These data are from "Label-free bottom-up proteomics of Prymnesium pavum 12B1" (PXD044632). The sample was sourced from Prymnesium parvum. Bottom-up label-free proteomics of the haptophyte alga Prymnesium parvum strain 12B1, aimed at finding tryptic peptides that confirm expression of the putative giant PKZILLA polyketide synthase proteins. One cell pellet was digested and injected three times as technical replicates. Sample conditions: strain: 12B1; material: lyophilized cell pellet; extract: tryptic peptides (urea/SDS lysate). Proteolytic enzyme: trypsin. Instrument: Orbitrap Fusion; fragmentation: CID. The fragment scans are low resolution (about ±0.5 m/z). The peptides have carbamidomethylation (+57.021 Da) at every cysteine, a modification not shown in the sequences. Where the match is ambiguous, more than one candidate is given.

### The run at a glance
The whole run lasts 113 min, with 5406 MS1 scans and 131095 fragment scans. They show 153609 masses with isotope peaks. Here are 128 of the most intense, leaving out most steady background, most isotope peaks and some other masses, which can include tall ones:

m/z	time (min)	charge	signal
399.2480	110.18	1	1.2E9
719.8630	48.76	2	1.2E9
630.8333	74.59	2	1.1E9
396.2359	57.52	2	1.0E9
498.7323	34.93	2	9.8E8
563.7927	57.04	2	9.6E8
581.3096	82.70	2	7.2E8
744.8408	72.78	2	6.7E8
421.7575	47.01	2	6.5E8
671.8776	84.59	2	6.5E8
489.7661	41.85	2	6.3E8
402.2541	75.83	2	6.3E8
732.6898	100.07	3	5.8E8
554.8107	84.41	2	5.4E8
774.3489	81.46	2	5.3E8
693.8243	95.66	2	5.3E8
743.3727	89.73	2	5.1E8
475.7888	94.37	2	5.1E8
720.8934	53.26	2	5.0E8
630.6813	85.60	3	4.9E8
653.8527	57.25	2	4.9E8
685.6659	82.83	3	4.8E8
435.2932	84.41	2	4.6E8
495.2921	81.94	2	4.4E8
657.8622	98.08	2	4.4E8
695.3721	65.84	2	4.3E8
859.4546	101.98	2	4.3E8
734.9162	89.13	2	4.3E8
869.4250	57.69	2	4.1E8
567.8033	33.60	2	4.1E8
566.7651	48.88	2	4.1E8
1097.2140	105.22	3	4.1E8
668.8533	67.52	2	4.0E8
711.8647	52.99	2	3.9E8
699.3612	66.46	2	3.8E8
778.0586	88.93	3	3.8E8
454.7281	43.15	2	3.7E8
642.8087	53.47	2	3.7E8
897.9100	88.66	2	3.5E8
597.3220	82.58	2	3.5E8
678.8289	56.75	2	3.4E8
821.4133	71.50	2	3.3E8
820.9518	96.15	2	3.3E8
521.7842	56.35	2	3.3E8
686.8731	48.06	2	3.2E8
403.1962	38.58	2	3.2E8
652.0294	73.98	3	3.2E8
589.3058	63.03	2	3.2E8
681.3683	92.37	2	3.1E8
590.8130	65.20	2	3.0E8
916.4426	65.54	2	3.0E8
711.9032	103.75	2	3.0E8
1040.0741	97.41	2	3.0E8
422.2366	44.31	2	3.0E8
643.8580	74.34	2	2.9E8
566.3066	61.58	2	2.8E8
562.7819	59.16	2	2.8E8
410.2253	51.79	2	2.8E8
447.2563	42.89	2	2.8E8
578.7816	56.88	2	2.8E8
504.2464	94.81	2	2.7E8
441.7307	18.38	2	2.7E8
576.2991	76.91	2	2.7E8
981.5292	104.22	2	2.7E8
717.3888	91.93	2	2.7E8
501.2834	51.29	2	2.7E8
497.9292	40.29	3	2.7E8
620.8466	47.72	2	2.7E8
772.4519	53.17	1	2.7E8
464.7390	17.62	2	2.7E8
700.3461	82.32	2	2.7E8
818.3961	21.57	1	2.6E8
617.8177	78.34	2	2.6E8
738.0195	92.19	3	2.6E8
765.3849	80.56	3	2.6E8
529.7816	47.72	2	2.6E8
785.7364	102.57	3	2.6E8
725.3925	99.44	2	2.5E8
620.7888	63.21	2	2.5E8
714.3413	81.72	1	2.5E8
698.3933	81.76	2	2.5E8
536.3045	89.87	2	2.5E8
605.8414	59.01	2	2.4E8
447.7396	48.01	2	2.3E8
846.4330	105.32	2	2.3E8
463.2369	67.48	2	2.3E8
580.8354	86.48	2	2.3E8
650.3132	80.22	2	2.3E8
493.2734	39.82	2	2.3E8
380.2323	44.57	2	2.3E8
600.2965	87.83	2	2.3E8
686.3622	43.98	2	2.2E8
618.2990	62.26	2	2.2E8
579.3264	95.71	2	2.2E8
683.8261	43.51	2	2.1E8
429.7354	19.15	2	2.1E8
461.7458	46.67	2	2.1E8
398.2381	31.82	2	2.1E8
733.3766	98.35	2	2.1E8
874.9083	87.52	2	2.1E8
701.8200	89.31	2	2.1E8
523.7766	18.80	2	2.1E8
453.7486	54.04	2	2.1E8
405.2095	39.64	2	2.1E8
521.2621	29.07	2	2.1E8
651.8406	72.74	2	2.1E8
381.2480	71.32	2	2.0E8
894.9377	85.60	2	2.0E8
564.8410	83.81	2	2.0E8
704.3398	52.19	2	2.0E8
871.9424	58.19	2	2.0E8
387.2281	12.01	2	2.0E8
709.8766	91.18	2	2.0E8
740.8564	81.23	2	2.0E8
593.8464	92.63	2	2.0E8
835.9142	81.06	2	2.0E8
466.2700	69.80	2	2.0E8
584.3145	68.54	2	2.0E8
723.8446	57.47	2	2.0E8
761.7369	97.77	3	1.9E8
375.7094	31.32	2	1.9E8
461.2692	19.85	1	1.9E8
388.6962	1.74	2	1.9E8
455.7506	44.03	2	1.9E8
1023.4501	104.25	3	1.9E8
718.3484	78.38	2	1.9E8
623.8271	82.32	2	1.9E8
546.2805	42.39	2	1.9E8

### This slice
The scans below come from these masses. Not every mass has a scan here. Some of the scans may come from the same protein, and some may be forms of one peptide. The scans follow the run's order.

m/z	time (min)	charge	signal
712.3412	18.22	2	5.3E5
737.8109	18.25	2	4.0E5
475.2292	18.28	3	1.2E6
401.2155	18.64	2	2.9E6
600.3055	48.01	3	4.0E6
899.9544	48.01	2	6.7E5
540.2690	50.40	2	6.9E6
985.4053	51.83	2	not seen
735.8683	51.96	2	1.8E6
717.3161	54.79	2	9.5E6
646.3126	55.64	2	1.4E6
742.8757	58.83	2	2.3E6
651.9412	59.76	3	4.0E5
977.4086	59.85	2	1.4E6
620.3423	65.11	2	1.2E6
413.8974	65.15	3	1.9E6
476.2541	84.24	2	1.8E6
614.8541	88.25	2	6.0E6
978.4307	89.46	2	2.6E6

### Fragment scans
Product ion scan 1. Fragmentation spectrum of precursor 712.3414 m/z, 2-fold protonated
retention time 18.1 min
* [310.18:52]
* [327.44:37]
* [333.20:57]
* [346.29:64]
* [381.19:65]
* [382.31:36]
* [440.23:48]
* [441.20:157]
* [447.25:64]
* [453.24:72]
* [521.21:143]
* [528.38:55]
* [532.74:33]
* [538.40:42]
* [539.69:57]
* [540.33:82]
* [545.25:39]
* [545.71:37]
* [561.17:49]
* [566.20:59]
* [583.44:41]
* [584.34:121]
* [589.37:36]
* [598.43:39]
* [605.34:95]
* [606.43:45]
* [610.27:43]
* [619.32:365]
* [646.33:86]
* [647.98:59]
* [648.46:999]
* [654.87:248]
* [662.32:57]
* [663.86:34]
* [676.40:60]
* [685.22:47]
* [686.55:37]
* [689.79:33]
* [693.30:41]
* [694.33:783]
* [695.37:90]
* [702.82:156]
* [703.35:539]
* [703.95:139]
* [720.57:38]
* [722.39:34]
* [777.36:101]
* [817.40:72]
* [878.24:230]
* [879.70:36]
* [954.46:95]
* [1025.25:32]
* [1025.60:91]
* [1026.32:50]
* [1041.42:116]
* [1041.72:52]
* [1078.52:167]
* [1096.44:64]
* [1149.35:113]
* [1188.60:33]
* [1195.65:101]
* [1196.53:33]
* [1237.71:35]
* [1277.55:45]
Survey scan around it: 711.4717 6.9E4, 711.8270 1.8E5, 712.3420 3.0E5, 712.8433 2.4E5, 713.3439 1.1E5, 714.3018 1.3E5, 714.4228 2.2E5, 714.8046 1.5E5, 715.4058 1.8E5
Identified fragments: y3 +AQK 346.29, y7 817.40, y8 +H 954.46, y9 +S 1041.42, y9^2 521.21, y11 +PV 1237.71, y11^2 619.32, y12^2 +A 654.87, b7 722.39, b10 +EQV 1078.52, b11 +A 1149.35, b12 +Q 1277.55, b6-H2O 589.37, a7 694.33, precursor-H2O^2 703.35
Proposed peptides:
  DAPVSHDEQVAQK (prob. 0.99)
Source protein: Glutamine-dependent NAD(+) synthetase (AB1Y20_022851, A0AB34JEL2)

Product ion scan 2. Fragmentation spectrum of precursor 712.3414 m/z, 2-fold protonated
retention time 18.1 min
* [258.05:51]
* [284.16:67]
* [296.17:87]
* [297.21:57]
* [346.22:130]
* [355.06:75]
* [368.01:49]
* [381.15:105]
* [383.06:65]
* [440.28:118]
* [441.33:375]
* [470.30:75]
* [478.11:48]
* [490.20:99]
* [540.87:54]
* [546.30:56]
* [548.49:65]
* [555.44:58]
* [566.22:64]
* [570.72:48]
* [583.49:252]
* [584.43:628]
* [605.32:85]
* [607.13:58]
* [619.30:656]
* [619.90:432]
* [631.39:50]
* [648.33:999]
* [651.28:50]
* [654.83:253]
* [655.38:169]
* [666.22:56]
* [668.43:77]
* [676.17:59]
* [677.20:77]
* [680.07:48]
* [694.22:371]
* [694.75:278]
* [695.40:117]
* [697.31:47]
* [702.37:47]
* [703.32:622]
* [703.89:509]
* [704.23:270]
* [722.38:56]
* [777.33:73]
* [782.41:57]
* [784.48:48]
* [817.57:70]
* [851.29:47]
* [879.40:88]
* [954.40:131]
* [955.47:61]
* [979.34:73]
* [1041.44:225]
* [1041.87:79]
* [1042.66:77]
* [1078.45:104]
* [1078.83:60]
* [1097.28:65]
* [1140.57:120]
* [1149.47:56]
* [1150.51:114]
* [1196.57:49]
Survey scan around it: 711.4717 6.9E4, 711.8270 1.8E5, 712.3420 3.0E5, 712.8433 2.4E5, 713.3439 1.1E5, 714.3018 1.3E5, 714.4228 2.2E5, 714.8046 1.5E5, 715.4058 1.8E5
The same precursor as scan 1 and at about the same time. Recurring here: scan 1's b7, b10, b11, y3, y8, y9, y11^2 and y12^2.
Identified fragments: y3 +AQK 346.22, y6 +EQV 702.37, y8 +HD 954.40, y9 +S 1041.44, y10 +V 1140.57, y10^2 570.72, y11^2 +P 619.30, y12^2 +A 654.83, b3 +DAP 284.16, b4 +V 383.06, b5 +S 470.30, b6 +H 607.13, b7 +D 722.38, b8 +E 851.29, b9 +Q 979.34, b9^2 490.20, b10 +V 1078.45, b11 +A 1149.47, y2-NH3 258.05, precursor-H2O^2 703.32, y8 M+1 955.47
Proposed peptides:
  DAPVSHDEQVAQK (prob. 0.99)
Source protein: Glutamine-dependent NAD(+) synthetase (AB1Y20_022851, A0AB34JEL2)

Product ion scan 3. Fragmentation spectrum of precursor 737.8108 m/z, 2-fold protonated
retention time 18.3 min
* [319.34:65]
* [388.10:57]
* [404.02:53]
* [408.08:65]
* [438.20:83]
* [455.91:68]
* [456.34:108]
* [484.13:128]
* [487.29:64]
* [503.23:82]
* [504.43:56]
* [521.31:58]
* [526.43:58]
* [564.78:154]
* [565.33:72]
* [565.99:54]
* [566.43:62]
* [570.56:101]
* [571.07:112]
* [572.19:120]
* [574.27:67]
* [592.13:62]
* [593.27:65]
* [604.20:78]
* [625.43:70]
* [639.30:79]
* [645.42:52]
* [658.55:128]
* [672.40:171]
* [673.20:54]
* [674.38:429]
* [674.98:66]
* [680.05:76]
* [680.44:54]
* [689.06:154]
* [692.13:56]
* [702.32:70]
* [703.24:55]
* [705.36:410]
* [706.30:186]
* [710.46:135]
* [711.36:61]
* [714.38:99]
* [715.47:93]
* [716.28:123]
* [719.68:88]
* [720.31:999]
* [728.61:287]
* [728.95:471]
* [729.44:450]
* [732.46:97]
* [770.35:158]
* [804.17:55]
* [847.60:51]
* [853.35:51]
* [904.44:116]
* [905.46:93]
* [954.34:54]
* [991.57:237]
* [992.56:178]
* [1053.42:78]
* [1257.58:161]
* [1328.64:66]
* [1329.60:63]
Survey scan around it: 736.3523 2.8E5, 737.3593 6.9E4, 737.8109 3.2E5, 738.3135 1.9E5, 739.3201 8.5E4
Identified fragments: y5 503.23, y6 +T 604.20, y7 +Q 732.46, y8 +D 847.60, y9 +G 904.44, y10 +S 991.57, y12^2 +GH 593.27, b4 484.13, b5 +S 571.07, b12 1257.58, y7-H2O 714.38, b8-H2O 853.35, b9-H2O 954.34, b10-H2O 1053.42, a4 456.34, y11^2 or b11^2 564.78, precursor-H2O^2 728.95, y10 M+1 992.56
Proposed peptides:
  [+27.9949]-TCGHSGDQTVGEAK (prob. 0.90)
Source protein: Uncharacterized protein (AB1Y20_016539, A0AB34ICS9)

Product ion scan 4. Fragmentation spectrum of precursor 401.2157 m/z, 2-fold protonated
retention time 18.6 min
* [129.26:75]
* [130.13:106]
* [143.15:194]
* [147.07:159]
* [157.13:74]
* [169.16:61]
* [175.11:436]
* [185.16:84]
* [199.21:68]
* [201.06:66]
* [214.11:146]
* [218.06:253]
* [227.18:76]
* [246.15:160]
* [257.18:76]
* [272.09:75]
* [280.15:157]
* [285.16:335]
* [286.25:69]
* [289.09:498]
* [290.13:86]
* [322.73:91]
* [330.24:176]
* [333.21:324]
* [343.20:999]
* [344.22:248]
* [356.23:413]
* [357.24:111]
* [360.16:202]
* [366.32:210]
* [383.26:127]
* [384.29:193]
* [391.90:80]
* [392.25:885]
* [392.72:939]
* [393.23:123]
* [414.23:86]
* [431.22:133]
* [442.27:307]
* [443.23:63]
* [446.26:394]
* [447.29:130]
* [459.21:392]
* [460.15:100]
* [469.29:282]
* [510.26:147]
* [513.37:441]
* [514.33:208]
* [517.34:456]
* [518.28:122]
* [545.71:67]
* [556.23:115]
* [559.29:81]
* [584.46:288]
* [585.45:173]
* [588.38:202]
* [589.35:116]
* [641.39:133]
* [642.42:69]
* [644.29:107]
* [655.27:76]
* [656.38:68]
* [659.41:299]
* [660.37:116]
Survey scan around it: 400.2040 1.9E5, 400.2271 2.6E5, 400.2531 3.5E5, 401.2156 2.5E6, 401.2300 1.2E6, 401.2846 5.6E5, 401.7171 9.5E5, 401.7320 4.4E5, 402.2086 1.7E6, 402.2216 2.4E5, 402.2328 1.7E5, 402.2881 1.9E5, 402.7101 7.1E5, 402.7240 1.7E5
Identified fragments: y1 +K 147.07, y2 +V 246.15, y3 +P 343.20, y4 +V 442.27, y5 +A 513.37, y5^2 257.18, y6 +A 584.46, y7 +G 641.39, b2 +CG 218.06, b3 +A 289.09, b4 +A 360.16, b5 +V 459.21, b6 +P 556.23, b7 +V 655.27, y1-H2O 129.26, y1-NH3 130.13, b2-NH3 201.06, b3-NH3 272.09, precursor-H2O^2 392.25, y4 M+1 443.23, b5 M+1 460.15, y7 M+1 642.42
Proposed peptides:
  CGAAVPVK (prob. 0.99)
Source protein: Uncharacterized protein (AB1Y20_016539, A0AB34ICS9)

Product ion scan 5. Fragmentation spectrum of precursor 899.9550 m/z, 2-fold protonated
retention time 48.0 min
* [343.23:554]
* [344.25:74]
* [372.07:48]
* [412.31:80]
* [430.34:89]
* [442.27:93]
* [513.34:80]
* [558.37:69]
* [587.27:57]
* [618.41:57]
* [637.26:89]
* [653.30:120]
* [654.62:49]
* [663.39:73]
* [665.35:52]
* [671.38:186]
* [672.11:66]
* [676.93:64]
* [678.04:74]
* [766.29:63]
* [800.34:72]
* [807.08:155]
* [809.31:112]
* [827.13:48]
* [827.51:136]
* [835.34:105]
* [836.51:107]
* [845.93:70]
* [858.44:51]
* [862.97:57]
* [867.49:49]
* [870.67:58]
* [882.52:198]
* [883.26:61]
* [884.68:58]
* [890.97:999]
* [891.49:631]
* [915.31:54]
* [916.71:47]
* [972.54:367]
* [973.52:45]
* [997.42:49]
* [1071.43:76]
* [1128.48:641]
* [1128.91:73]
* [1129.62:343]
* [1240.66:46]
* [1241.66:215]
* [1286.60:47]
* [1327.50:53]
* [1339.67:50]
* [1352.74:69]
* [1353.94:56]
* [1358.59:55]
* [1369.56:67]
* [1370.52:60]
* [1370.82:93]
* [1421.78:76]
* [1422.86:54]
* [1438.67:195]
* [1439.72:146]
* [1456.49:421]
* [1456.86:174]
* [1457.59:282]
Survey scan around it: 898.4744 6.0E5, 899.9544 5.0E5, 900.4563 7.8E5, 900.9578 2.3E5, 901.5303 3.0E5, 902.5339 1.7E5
Relative to scan 4, the neutral mass is about 997.48 Da heavier. Recurring here: that scan's y3, y4 and y5. Moved by the same mass: that scan's b3 to 1286.60 (b13 here), b5 to 1456.49 (b15 here).
Identified fragments: y3 +PVK 343.23, y4 +V 442.27, y5 +A 513.34, y10 972.54, y12 +GV 1128.48, y13 +I 1241.66, y16^2 +KDQ 807.08, y17^2 +G 835.34, b4 430.34, b5 +Q 558.37, b6 +I 671.38, b8 +GV 827.51, b13 1286.60, b15 +AV 1456.49, y14-NH3 1352.74, b4-H2O 412.31, b6-H2O 653.30, b8-H2O 809.31, b9-NH3 867.49, b14-H2O 1339.67, b15-H2O 1438.67, precursor-H2O^2 890.97, y10 M+1 973.52, y14-NH3 M+1 1353.94
Proposed peptides:
  EGKDQIGVGNCGAAVPVK (prob. 0.99)
Source protein: Uncharacterized protein (AB1Y20_016539, A0AB34ICS9)

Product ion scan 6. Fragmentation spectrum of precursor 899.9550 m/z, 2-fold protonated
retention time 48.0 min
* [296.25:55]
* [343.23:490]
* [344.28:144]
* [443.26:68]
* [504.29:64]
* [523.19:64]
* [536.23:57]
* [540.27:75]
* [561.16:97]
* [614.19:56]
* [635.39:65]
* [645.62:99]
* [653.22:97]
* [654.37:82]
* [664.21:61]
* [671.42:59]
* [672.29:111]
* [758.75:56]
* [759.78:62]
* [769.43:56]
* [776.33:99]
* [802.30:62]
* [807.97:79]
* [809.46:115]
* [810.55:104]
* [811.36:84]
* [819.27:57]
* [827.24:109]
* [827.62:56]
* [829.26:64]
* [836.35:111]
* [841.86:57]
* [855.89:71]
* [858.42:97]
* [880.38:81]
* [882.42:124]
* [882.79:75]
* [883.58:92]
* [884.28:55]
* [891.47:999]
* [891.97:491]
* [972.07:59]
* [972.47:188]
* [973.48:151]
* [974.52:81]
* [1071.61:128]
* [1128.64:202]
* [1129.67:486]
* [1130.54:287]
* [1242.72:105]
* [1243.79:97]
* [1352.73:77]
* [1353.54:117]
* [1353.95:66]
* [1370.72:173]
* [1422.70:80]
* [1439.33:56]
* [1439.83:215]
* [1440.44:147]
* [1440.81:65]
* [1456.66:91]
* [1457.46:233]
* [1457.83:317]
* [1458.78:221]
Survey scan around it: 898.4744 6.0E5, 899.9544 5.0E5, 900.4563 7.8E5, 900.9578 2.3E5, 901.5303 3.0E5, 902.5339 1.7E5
The same precursor as scan 5 and at about the same time. The peaks in common include that scan's b6, b15, y3, y10 and y12.
Identified fragments: y3 +PVK 343.23, y10 972.47, y11 +V 1071.61, y11^2 536.23, y12 +G 1128.64, b6 671.42, b15 1456.66, y14-NH3 1352.73, b5-H2O 540.27, b6-H2O 653.22, b8-H2O 809.46
Proposed peptides:
  EGKDQIGVGNCGAAVPVK (prob. 0.90)
Source protein: Uncharacterized protein (AB1Y20_016539, A0AB34ICS9)

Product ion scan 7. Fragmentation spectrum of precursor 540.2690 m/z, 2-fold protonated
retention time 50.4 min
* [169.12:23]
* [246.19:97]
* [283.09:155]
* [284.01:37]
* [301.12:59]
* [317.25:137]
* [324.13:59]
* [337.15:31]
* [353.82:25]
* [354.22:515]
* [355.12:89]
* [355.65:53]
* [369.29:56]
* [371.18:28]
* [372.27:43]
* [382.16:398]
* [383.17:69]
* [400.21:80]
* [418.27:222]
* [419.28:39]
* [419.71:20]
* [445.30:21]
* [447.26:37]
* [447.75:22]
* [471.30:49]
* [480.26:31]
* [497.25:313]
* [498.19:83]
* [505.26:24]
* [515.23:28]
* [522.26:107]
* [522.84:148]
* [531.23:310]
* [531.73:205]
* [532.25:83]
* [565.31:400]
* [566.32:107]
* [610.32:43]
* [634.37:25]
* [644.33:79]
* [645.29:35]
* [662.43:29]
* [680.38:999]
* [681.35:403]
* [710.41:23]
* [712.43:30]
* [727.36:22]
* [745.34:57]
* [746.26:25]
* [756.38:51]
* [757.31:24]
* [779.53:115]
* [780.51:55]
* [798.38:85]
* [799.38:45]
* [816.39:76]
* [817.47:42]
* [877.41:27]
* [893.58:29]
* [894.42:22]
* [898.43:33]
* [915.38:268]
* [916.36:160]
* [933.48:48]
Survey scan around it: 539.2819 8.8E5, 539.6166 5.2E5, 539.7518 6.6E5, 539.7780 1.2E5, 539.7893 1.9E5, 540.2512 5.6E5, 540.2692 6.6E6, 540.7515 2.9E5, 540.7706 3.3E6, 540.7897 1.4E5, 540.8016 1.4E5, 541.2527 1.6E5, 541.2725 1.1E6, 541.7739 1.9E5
Identified fragments: y2 +VK 246.19, y3 +A 317.25, y4 +T 418.27, y5 +F 565.31, y6 +D 680.38, y7 +V 779.53, y8 +N 893.58, y8^2 447.26, b3 +EGN 301.12, b4 +V 400.21, b5 +D 515.23, b2-H2O 169.12, b3-H2O 283.09, b4-H2O 382.16, b5-H2O 497.25, b6-H2O 644.33, b7-H2O 745.34, b8-H2O 816.39, b9-H2O 915.38, a4 372.27, precursor-H2O^2 531.23, y4 M+1 419.28, y5 M+1 566.32, y6 M+1 681.35, y7 M+1 780.51, b9-H2O M+1 916.36
Proposed peptides:
  EGNVDFTAVK (prob. 0.99)
Source protein: Uncharacterized protein (AB1Y20_016539, A0AB34ICS9)

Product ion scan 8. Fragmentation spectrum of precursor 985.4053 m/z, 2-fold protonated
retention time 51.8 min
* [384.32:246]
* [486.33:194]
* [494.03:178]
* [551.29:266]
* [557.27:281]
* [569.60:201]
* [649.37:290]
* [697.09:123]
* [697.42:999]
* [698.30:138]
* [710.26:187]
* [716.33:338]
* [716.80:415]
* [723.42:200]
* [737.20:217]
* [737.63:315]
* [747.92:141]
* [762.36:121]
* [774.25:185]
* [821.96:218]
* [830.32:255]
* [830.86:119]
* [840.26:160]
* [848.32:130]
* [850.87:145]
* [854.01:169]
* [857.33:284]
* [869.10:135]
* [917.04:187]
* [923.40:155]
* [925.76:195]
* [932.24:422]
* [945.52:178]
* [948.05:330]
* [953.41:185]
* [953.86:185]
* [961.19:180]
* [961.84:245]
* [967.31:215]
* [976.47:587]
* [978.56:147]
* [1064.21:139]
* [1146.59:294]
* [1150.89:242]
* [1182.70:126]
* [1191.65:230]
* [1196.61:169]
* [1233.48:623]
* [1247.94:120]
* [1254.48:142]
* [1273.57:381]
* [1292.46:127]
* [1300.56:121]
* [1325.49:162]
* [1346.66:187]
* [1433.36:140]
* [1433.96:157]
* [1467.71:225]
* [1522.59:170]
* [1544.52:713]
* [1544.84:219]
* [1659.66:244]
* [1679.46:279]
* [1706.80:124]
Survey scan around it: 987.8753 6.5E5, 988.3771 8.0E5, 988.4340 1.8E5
Identified fragments: y7 697.42, y8 +C 857.33, y11 +SSD 1146.59, y12 +S 1233.48, y13 +L 1346.66, y15 +PT 1544.52, y16 +D 1659.66, b6 737.63, b11 1273.57, b13 +PP 1467.71, y5-NH3 486.33, precursor-H2O^2 976.47, y7 M+1 698.30
Proposed peptides:
  M[+15.9949]YDPTLSSSDCPPPDGSK (prob. 0.99)
Source protein: Uncharacterized protein (AB1Y20_016539, A0AB34ICS9)

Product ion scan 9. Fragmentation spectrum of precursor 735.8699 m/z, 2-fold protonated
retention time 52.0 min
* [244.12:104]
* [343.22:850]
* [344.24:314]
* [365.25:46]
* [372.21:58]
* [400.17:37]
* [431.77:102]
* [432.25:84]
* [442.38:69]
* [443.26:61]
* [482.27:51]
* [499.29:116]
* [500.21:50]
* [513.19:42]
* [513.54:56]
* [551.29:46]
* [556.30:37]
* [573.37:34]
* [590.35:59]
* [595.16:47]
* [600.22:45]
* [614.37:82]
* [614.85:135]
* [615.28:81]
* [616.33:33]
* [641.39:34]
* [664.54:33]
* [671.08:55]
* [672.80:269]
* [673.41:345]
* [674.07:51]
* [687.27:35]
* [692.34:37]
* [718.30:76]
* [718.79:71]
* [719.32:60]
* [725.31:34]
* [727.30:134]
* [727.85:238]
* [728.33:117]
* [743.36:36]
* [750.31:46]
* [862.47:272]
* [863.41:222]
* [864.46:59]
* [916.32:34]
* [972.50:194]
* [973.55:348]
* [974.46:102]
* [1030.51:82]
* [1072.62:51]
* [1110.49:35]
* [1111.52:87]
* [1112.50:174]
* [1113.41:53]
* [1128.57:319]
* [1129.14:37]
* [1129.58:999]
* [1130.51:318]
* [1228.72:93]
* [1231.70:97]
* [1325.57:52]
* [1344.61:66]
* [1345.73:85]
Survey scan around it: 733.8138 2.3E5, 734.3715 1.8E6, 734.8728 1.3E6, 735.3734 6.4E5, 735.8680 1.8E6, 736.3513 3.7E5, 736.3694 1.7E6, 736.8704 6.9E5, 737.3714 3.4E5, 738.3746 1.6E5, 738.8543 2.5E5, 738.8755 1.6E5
Identified fragments: y4 442.38, y7 +GAA 641.39, y10 +GNC 972.50, y12 +GV 1128.57, y13^2 +V 614.37, b2 +DQ 244.12, b4 +VG 400.17, b5 +V 499.29, b6 +G 556.30, b5-NH3 482.27, b12-H2O 1110.49, b12-NH3 1111.52, a4 372.21, y3 or b3 343.22, precursor-NH3^2 727.85, b5 M+1 500.21
Proposed peptides:
  DQVGVGNCGAAVPVK (prob. 0.99)
Source protein: Uncharacterized protein (AB1Y20_016539, A0AB34ICS9)

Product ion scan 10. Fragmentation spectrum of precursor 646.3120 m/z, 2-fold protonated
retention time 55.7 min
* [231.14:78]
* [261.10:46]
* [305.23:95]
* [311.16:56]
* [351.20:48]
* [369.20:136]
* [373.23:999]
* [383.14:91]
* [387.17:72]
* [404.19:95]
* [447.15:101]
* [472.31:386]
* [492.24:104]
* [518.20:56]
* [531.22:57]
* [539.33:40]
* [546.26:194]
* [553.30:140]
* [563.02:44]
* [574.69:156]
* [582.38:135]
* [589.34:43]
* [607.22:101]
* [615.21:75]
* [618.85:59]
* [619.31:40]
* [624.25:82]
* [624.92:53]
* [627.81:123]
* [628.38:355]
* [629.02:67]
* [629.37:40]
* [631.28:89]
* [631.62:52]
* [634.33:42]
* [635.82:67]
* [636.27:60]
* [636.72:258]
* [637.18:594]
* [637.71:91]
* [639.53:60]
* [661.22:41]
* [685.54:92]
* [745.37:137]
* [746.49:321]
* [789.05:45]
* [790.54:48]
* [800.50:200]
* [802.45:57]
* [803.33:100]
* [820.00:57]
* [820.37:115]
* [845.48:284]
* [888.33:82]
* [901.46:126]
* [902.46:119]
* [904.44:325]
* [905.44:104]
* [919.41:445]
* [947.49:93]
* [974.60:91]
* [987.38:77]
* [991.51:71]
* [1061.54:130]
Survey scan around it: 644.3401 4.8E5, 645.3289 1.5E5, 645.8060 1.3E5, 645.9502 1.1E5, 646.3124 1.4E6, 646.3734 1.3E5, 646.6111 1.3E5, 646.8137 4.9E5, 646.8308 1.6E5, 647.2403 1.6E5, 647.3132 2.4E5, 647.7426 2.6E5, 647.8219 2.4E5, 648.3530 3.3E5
Identified fragments: y3 +GTK 305.23, y4 +V 404.19, y7 +GAV 631.28, y8 +D 746.49, y9 +V 845.48, y10 +E 974.60, y11^2 +M 553.30, b4 447.15, b5 +V 546.26, b6 +D 661.22, b9 +GAV 888.33, b10 +V 987.38, y2-NH3 231.14, y4-NH3 387.17, a5 518.20, precursor-H2O^2 637.18
Proposed peptides:
  ADMEVDGAVVGTK (prob. 0.99)
Source protein: OBG-type G domain-containing protein (AB1Y20_019055, A0AB34JU22)

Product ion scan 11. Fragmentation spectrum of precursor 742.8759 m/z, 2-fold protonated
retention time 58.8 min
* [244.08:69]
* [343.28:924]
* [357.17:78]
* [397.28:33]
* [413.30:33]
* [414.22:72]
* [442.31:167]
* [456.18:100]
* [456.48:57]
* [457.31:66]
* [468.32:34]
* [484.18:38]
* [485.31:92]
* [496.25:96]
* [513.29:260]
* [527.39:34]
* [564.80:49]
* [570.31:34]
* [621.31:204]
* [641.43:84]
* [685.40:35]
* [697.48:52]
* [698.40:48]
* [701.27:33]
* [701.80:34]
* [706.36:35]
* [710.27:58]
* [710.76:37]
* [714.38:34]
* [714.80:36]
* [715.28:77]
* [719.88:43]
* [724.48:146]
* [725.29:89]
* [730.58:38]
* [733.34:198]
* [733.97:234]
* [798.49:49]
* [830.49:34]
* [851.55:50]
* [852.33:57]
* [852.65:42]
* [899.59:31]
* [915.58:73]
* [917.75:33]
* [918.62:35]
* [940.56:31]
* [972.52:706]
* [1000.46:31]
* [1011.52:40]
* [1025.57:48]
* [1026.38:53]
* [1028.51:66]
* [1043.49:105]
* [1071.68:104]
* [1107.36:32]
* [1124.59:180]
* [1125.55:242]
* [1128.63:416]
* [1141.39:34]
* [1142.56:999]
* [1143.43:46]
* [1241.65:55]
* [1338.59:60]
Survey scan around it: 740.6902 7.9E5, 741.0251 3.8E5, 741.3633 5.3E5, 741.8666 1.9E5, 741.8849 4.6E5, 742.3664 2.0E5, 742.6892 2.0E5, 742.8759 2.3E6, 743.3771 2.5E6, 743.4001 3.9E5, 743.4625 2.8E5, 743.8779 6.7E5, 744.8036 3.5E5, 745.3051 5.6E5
Against scan 5, the neutral mass is about 314.16 Da lighter. Recurring here: scan 5's y3, y4, y10, y12 and y13. Shifted by that mass: that scan's b5 to 244.08 (b2 here), b6 to 357.17 (b3 here), b15 to 1142.56 (b12 here).
Identified fragments: y3 +PVK 343.28, y4 +V 442.31, y7 +GAA 641.43, y9 +NC 915.58, y10 +G 972.52, y11 +V 1071.68, y12 +G 1128.63, y12^2 564.80, y13 +I 1241.65, y13^2 621.31, y14^2 +Q 685.40, b2 +DQ 244.08, b3 +I 357.17, b4 +G 414.22, b6 +VG 570.31, b11 1043.49, b12 +V 1142.56, b14 +PV 1338.59, b4-NH3 397.28, b5-NH3 496.25, b11-H2O 1025.57, b11-NH3 1026.38, b12-H2O 1124.59, b12-NH3 1125.55, a5 485.31, b5 or y5 513.29, precursor-H2O^2 733.97, b12 M+1 1143.43
Proposed peptides:
  DQIGVGNCGAAVPVK (prob. 0.99)
Source protein: Uncharacterized protein (AB1Y20_016539, A0AB34ICS9)

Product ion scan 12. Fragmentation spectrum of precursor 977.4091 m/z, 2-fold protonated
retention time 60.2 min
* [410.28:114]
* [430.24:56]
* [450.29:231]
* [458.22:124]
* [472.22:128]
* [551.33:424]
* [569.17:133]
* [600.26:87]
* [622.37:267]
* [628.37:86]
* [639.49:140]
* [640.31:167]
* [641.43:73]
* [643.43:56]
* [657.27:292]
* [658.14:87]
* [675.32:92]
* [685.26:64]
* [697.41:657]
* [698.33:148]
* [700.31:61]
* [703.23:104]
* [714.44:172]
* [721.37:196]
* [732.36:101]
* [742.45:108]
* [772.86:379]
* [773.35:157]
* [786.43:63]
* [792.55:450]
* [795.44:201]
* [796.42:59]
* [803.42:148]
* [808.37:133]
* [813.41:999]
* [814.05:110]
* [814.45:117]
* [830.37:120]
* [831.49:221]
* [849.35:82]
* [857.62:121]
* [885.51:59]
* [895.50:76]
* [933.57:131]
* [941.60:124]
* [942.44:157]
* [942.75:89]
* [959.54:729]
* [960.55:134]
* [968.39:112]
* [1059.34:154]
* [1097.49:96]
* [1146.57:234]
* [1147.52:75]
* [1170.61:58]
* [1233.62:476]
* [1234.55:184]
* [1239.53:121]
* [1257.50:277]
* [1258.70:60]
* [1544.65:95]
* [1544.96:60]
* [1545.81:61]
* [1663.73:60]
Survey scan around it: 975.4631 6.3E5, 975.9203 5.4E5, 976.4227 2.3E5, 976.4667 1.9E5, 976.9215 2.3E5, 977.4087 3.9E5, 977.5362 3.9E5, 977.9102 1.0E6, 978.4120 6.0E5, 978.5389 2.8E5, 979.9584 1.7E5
Against scan 8, this peptide measures about 15.99 Da lighter. Shared peaks include that scan's y7, y11, y12 and y15. Shifted by that mass: scan 8's b6 to 721.37, b11 to 1257.50.
Identified fragments: y6 600.26, y7 +P 697.41, y10 +SDC 1059.34, y11 +S 1146.57, y12 +S 1233.62, y15 +PTL 1544.65, y15^2 772.86, y16^2 +D 830.37, b3 +MYD 410.28, b6 +PTL 721.37, b7 +S 808.37, b8 +S 895.50, b10 +SD 1097.49, b11 +C 1257.50, b15 1663.73, b11-H2O 1239.53, precursor-H2O^2 968.39, y7 M+1 698.33, y11 M+1 1147.52, y12 M+1 1234.55
Proposed peptides:
  MYDPTLSSSDCPPPDGSK (prob. 0.99)
Source protein: Uncharacterized protein (AB1Y20_016539, A0AB34ICS9)

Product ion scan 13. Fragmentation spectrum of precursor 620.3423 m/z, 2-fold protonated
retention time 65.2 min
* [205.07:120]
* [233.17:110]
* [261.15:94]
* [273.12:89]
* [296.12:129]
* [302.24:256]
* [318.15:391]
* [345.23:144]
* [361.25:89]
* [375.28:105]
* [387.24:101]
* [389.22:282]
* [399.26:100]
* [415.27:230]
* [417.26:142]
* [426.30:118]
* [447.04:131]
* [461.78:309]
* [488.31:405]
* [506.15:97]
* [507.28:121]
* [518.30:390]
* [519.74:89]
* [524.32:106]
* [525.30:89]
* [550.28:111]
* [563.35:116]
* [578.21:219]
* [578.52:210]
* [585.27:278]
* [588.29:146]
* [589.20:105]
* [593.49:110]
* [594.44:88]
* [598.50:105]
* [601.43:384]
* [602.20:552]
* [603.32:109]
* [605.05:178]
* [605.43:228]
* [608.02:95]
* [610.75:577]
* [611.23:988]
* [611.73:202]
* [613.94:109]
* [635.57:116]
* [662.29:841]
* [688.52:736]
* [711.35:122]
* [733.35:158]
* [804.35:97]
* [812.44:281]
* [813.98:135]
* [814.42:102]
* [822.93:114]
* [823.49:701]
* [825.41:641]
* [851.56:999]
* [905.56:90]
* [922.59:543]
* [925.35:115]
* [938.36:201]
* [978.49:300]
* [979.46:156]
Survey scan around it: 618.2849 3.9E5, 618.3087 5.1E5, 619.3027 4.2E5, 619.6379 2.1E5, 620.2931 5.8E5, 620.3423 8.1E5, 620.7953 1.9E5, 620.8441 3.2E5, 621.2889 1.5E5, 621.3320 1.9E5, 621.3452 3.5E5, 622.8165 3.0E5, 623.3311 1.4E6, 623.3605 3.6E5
Identified fragments: y3 +NKR 417.26, y4 +A 488.31, y5 +L 601.43, y6 +S 688.52, y7 +Y 851.56, y7^2 426.30, y8 +A 922.59, y8^2 461.78, y9^2 +L 518.30, b2 +GF 205.07, b3 +L 318.15, b4 +A 389.22, b8 823.49, y3-H2O 399.26, y8-NH3 905.56, a4 361.25, precursor-H2O^2 611.23
Proposed peptides:
  GFLAYSLANKR (prob. 0.99)
Source protein: Uncharacterized protein (AB1Y20_016539, A0AB34ICS9)

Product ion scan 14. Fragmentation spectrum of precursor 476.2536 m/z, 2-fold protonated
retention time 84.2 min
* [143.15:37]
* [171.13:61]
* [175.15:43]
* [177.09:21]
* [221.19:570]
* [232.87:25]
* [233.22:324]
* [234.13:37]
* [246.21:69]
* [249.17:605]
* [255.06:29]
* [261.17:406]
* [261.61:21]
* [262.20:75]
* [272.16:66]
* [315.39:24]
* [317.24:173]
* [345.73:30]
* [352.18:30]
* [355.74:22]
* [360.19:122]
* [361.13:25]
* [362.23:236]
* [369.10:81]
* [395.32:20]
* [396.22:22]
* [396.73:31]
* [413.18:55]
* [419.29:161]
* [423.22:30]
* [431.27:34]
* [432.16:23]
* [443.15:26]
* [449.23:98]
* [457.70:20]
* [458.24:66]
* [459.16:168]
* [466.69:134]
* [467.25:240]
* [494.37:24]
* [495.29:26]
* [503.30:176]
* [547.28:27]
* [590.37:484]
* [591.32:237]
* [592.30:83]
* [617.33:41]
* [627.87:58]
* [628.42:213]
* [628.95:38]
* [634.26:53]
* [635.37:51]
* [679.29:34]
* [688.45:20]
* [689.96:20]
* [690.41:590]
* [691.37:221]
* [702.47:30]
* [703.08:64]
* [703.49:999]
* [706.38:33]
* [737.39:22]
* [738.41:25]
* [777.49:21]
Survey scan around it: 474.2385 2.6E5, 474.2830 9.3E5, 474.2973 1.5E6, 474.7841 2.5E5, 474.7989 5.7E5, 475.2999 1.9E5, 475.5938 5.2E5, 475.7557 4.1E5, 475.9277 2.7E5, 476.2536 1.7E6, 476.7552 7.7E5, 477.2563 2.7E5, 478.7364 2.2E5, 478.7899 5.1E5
Identified fragments: y1 +R 175.15, y2 +A 246.21, y3 +A 317.24, y4 +W 503.30, y5 +S 590.37, y6 +L 703.49, b2 +TF 249.17, b3 +L 362.23, b4 +S 449.23, b5 +W 635.37, b6 +A 706.38, b7 +A 777.49, b4-H2O 431.27, b5-H2O 617.33, b6-H2O 688.45, a2 221.19, precursor-H2O^2 467.25, y5 M+1 591.32
Proposed peptides:
  TFLSWAAR (prob. 0.99)
Source protein: Glutamine-dependent NAD(+) synthetase (AB1Y20_022851, A0AB34JEL2)

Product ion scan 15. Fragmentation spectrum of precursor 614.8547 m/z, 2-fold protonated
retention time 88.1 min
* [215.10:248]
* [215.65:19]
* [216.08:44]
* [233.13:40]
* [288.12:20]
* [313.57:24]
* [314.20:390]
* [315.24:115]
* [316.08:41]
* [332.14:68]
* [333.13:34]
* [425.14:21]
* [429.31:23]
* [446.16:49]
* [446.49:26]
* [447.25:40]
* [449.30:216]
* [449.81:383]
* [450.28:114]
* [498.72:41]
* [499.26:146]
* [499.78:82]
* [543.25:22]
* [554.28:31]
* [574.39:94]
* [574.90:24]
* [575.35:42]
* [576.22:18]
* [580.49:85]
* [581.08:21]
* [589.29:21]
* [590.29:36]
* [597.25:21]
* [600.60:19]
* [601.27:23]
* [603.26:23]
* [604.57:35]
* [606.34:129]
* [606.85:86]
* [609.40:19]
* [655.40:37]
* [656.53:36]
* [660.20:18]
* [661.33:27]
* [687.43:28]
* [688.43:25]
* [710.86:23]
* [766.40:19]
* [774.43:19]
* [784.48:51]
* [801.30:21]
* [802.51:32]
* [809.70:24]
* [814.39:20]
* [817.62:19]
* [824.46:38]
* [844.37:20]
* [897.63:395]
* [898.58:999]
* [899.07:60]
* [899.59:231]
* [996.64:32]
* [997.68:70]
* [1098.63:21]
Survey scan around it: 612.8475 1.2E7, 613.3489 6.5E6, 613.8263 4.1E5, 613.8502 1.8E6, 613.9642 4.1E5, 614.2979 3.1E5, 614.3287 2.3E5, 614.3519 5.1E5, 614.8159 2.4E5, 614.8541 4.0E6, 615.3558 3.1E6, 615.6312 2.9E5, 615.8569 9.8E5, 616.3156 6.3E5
Identified fragments: y4 446.16, y5 +Q 574.39, y6 +I 687.43, y8 +PL 897.63, y8^2 449.30, y9 +V 996.64, y9^2 499.26, b2 +MT 233.13, b3 +V 332.14, b6 +PLI 655.40, b2-H2O 215.10, b3-H2O 314.20, b7-NH3 766.40
Proposed peptides:
  MTVPLIQGTLR (prob. 0.99)
Source protein: Uncharacterized protein (AB1Y20_016539, A0AB34ICS9)

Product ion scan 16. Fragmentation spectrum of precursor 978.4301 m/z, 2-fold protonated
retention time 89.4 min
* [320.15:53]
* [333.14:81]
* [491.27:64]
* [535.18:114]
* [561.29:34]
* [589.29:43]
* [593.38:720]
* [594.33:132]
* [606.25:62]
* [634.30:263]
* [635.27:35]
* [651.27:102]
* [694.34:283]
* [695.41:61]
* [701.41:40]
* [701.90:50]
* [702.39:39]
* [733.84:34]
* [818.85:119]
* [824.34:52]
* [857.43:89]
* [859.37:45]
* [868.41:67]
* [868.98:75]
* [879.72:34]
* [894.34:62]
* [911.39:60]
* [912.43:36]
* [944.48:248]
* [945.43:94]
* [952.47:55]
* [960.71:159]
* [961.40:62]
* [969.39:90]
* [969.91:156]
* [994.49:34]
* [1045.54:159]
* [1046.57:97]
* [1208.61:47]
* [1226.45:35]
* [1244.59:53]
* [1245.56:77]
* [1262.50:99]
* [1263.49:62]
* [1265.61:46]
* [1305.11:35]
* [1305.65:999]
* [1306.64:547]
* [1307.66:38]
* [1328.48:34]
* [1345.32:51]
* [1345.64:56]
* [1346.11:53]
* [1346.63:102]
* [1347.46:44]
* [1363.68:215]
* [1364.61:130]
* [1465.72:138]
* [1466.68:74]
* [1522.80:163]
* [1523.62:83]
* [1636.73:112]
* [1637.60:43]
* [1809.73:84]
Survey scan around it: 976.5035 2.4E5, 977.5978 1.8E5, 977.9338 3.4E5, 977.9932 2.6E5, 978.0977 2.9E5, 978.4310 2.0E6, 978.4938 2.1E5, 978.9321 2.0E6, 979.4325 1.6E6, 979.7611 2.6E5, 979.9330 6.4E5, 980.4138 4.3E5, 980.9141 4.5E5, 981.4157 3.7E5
Identified fragments: y2 +WK 333.14, y4 +PY 593.38, y5 +T 694.34, y6 +Y 857.43, y7 +S 944.48, y8 +T 1045.54, y9 +Y 1208.61, y10 +P 1305.65, y11 +C 1465.72, y12 +G 1522.80, y13 +N 1636.73, y13^2 818.85, y14^2 +V 868.41, b3 +GYV 320.15, b5 +NG 491.27, b6 +C 651.27, b8 +PY 911.39, b11 +TSY 1262.50, b12 +T 1363.68, b15 +PYW 1809.73, y14-H2O^2 859.37, b6-NH3 634.30, b8-NH3 894.34, b9-H2O 994.49, b11-H2O 1244.59, b11-NH3 1245.56, b12-H2O 1345.64, b12-NH3 1346.63, precursor-H2O^2 969.39, y4 M+1 594.33, b6-NH3 M+1 635.27, y5 M+1 695.41, b8 M+1 912.43, y7 M+1 945.43, y8 M+1 1046.57, b11 M+1 1263.49, y10 M+1 1306.64, b12-NH3 M+1 1347.46, b12 M+1 1364.61, y11 M+1 1466.68, y12 M+1 1523.62, y13 M+1 1637.60
Proposed peptides:
  GYVNGCPYTSYTPYWK (prob. 0.99)
Source protein: Uncharacterized protein (AB1Y20_016539, A0AB34ICS9)

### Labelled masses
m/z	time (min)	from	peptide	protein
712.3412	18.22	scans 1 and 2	DAPVSHDEQVAQK	Glutamine-dependent NAD(+) synthetase (A0AB34JEL2)
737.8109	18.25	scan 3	[+27.9949]-TCGHSGDQTVGEAK	Uncharacterized protein (A0AB34ICS9)
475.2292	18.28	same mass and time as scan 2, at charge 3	DAPVSHDEQVAQK	Glutamine-dependent NAD(+) synthetase (A0AB34JEL2)
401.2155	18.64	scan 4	CGAAVPVK	Uncharacterized protein (A0AB34ICS9)
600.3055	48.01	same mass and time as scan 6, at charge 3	EGKDQIGVGNCGAAVPVK	Uncharacterized protein (A0AB34ICS9)
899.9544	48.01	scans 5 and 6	EGKDQIGVGNCGAAVPVK	Uncharacterized protein (A0AB34ICS9)
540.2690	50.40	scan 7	EGNVDFTAVK	Uncharacterized protein (A0AB34ICS9)
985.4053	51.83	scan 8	M[+15.9949]YDPTLSSSDCPPPDGSK	Uncharacterized protein (A0AB34ICS9)
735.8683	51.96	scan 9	DQVGVGNCGAAVPVK	Uncharacterized protein (A0AB34ICS9)
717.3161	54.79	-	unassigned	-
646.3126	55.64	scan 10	ADMEVDGAVVGTK	OBG-type G domain-containing protein (A0AB34JU22)
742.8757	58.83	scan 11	DQIGVGNCGAAVPVK	Uncharacterized protein (A0AB34ICS9)
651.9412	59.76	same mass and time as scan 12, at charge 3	MYDPTLSSSDCPPPDGSK	Uncharacterized protein (A0AB34ICS9)
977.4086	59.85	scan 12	MYDPTLSSSDCPPPDGSK	Uncharacterized protein (A0AB34ICS9)
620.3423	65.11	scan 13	GFLAYSLANKR	Uncharacterized protein (A0AB34ICS9)
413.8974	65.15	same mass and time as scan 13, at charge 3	GFLAYSLANKR	Uncharacterized protein (A0AB34ICS9)
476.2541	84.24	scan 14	TFLSWAAR	Glutamine-dependent NAD(+) synthetase (A0AB34JEL2)
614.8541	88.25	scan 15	MTVPLIQGTLR	Uncharacterized protein (A0AB34ICS9)
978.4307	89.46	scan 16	GYVNGCPYTSYTPYWK	Uncharacterized protein (A0AB34ICS9)

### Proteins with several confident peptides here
- Scans 1, 2 and 14: 2 peptides of Glutamine-dependent NAD(+) synthetase (AB1Y20_022851, A0AB34JEL2). These scans cover residues 572-579 and 658-670 of its 717 residues.
- Scans 3, 4, 5, 6, 7, 8, 9, 11, 12, 13, 15 and 16: 10 peptides of Uncharacterized protein (AB1Y20_016539, A0AB34ICS9). These scans cover residues 222-255, 379-389, 395-408, 419-436, 443-453, 505-514 and 2075-2089 of its 2930 residues.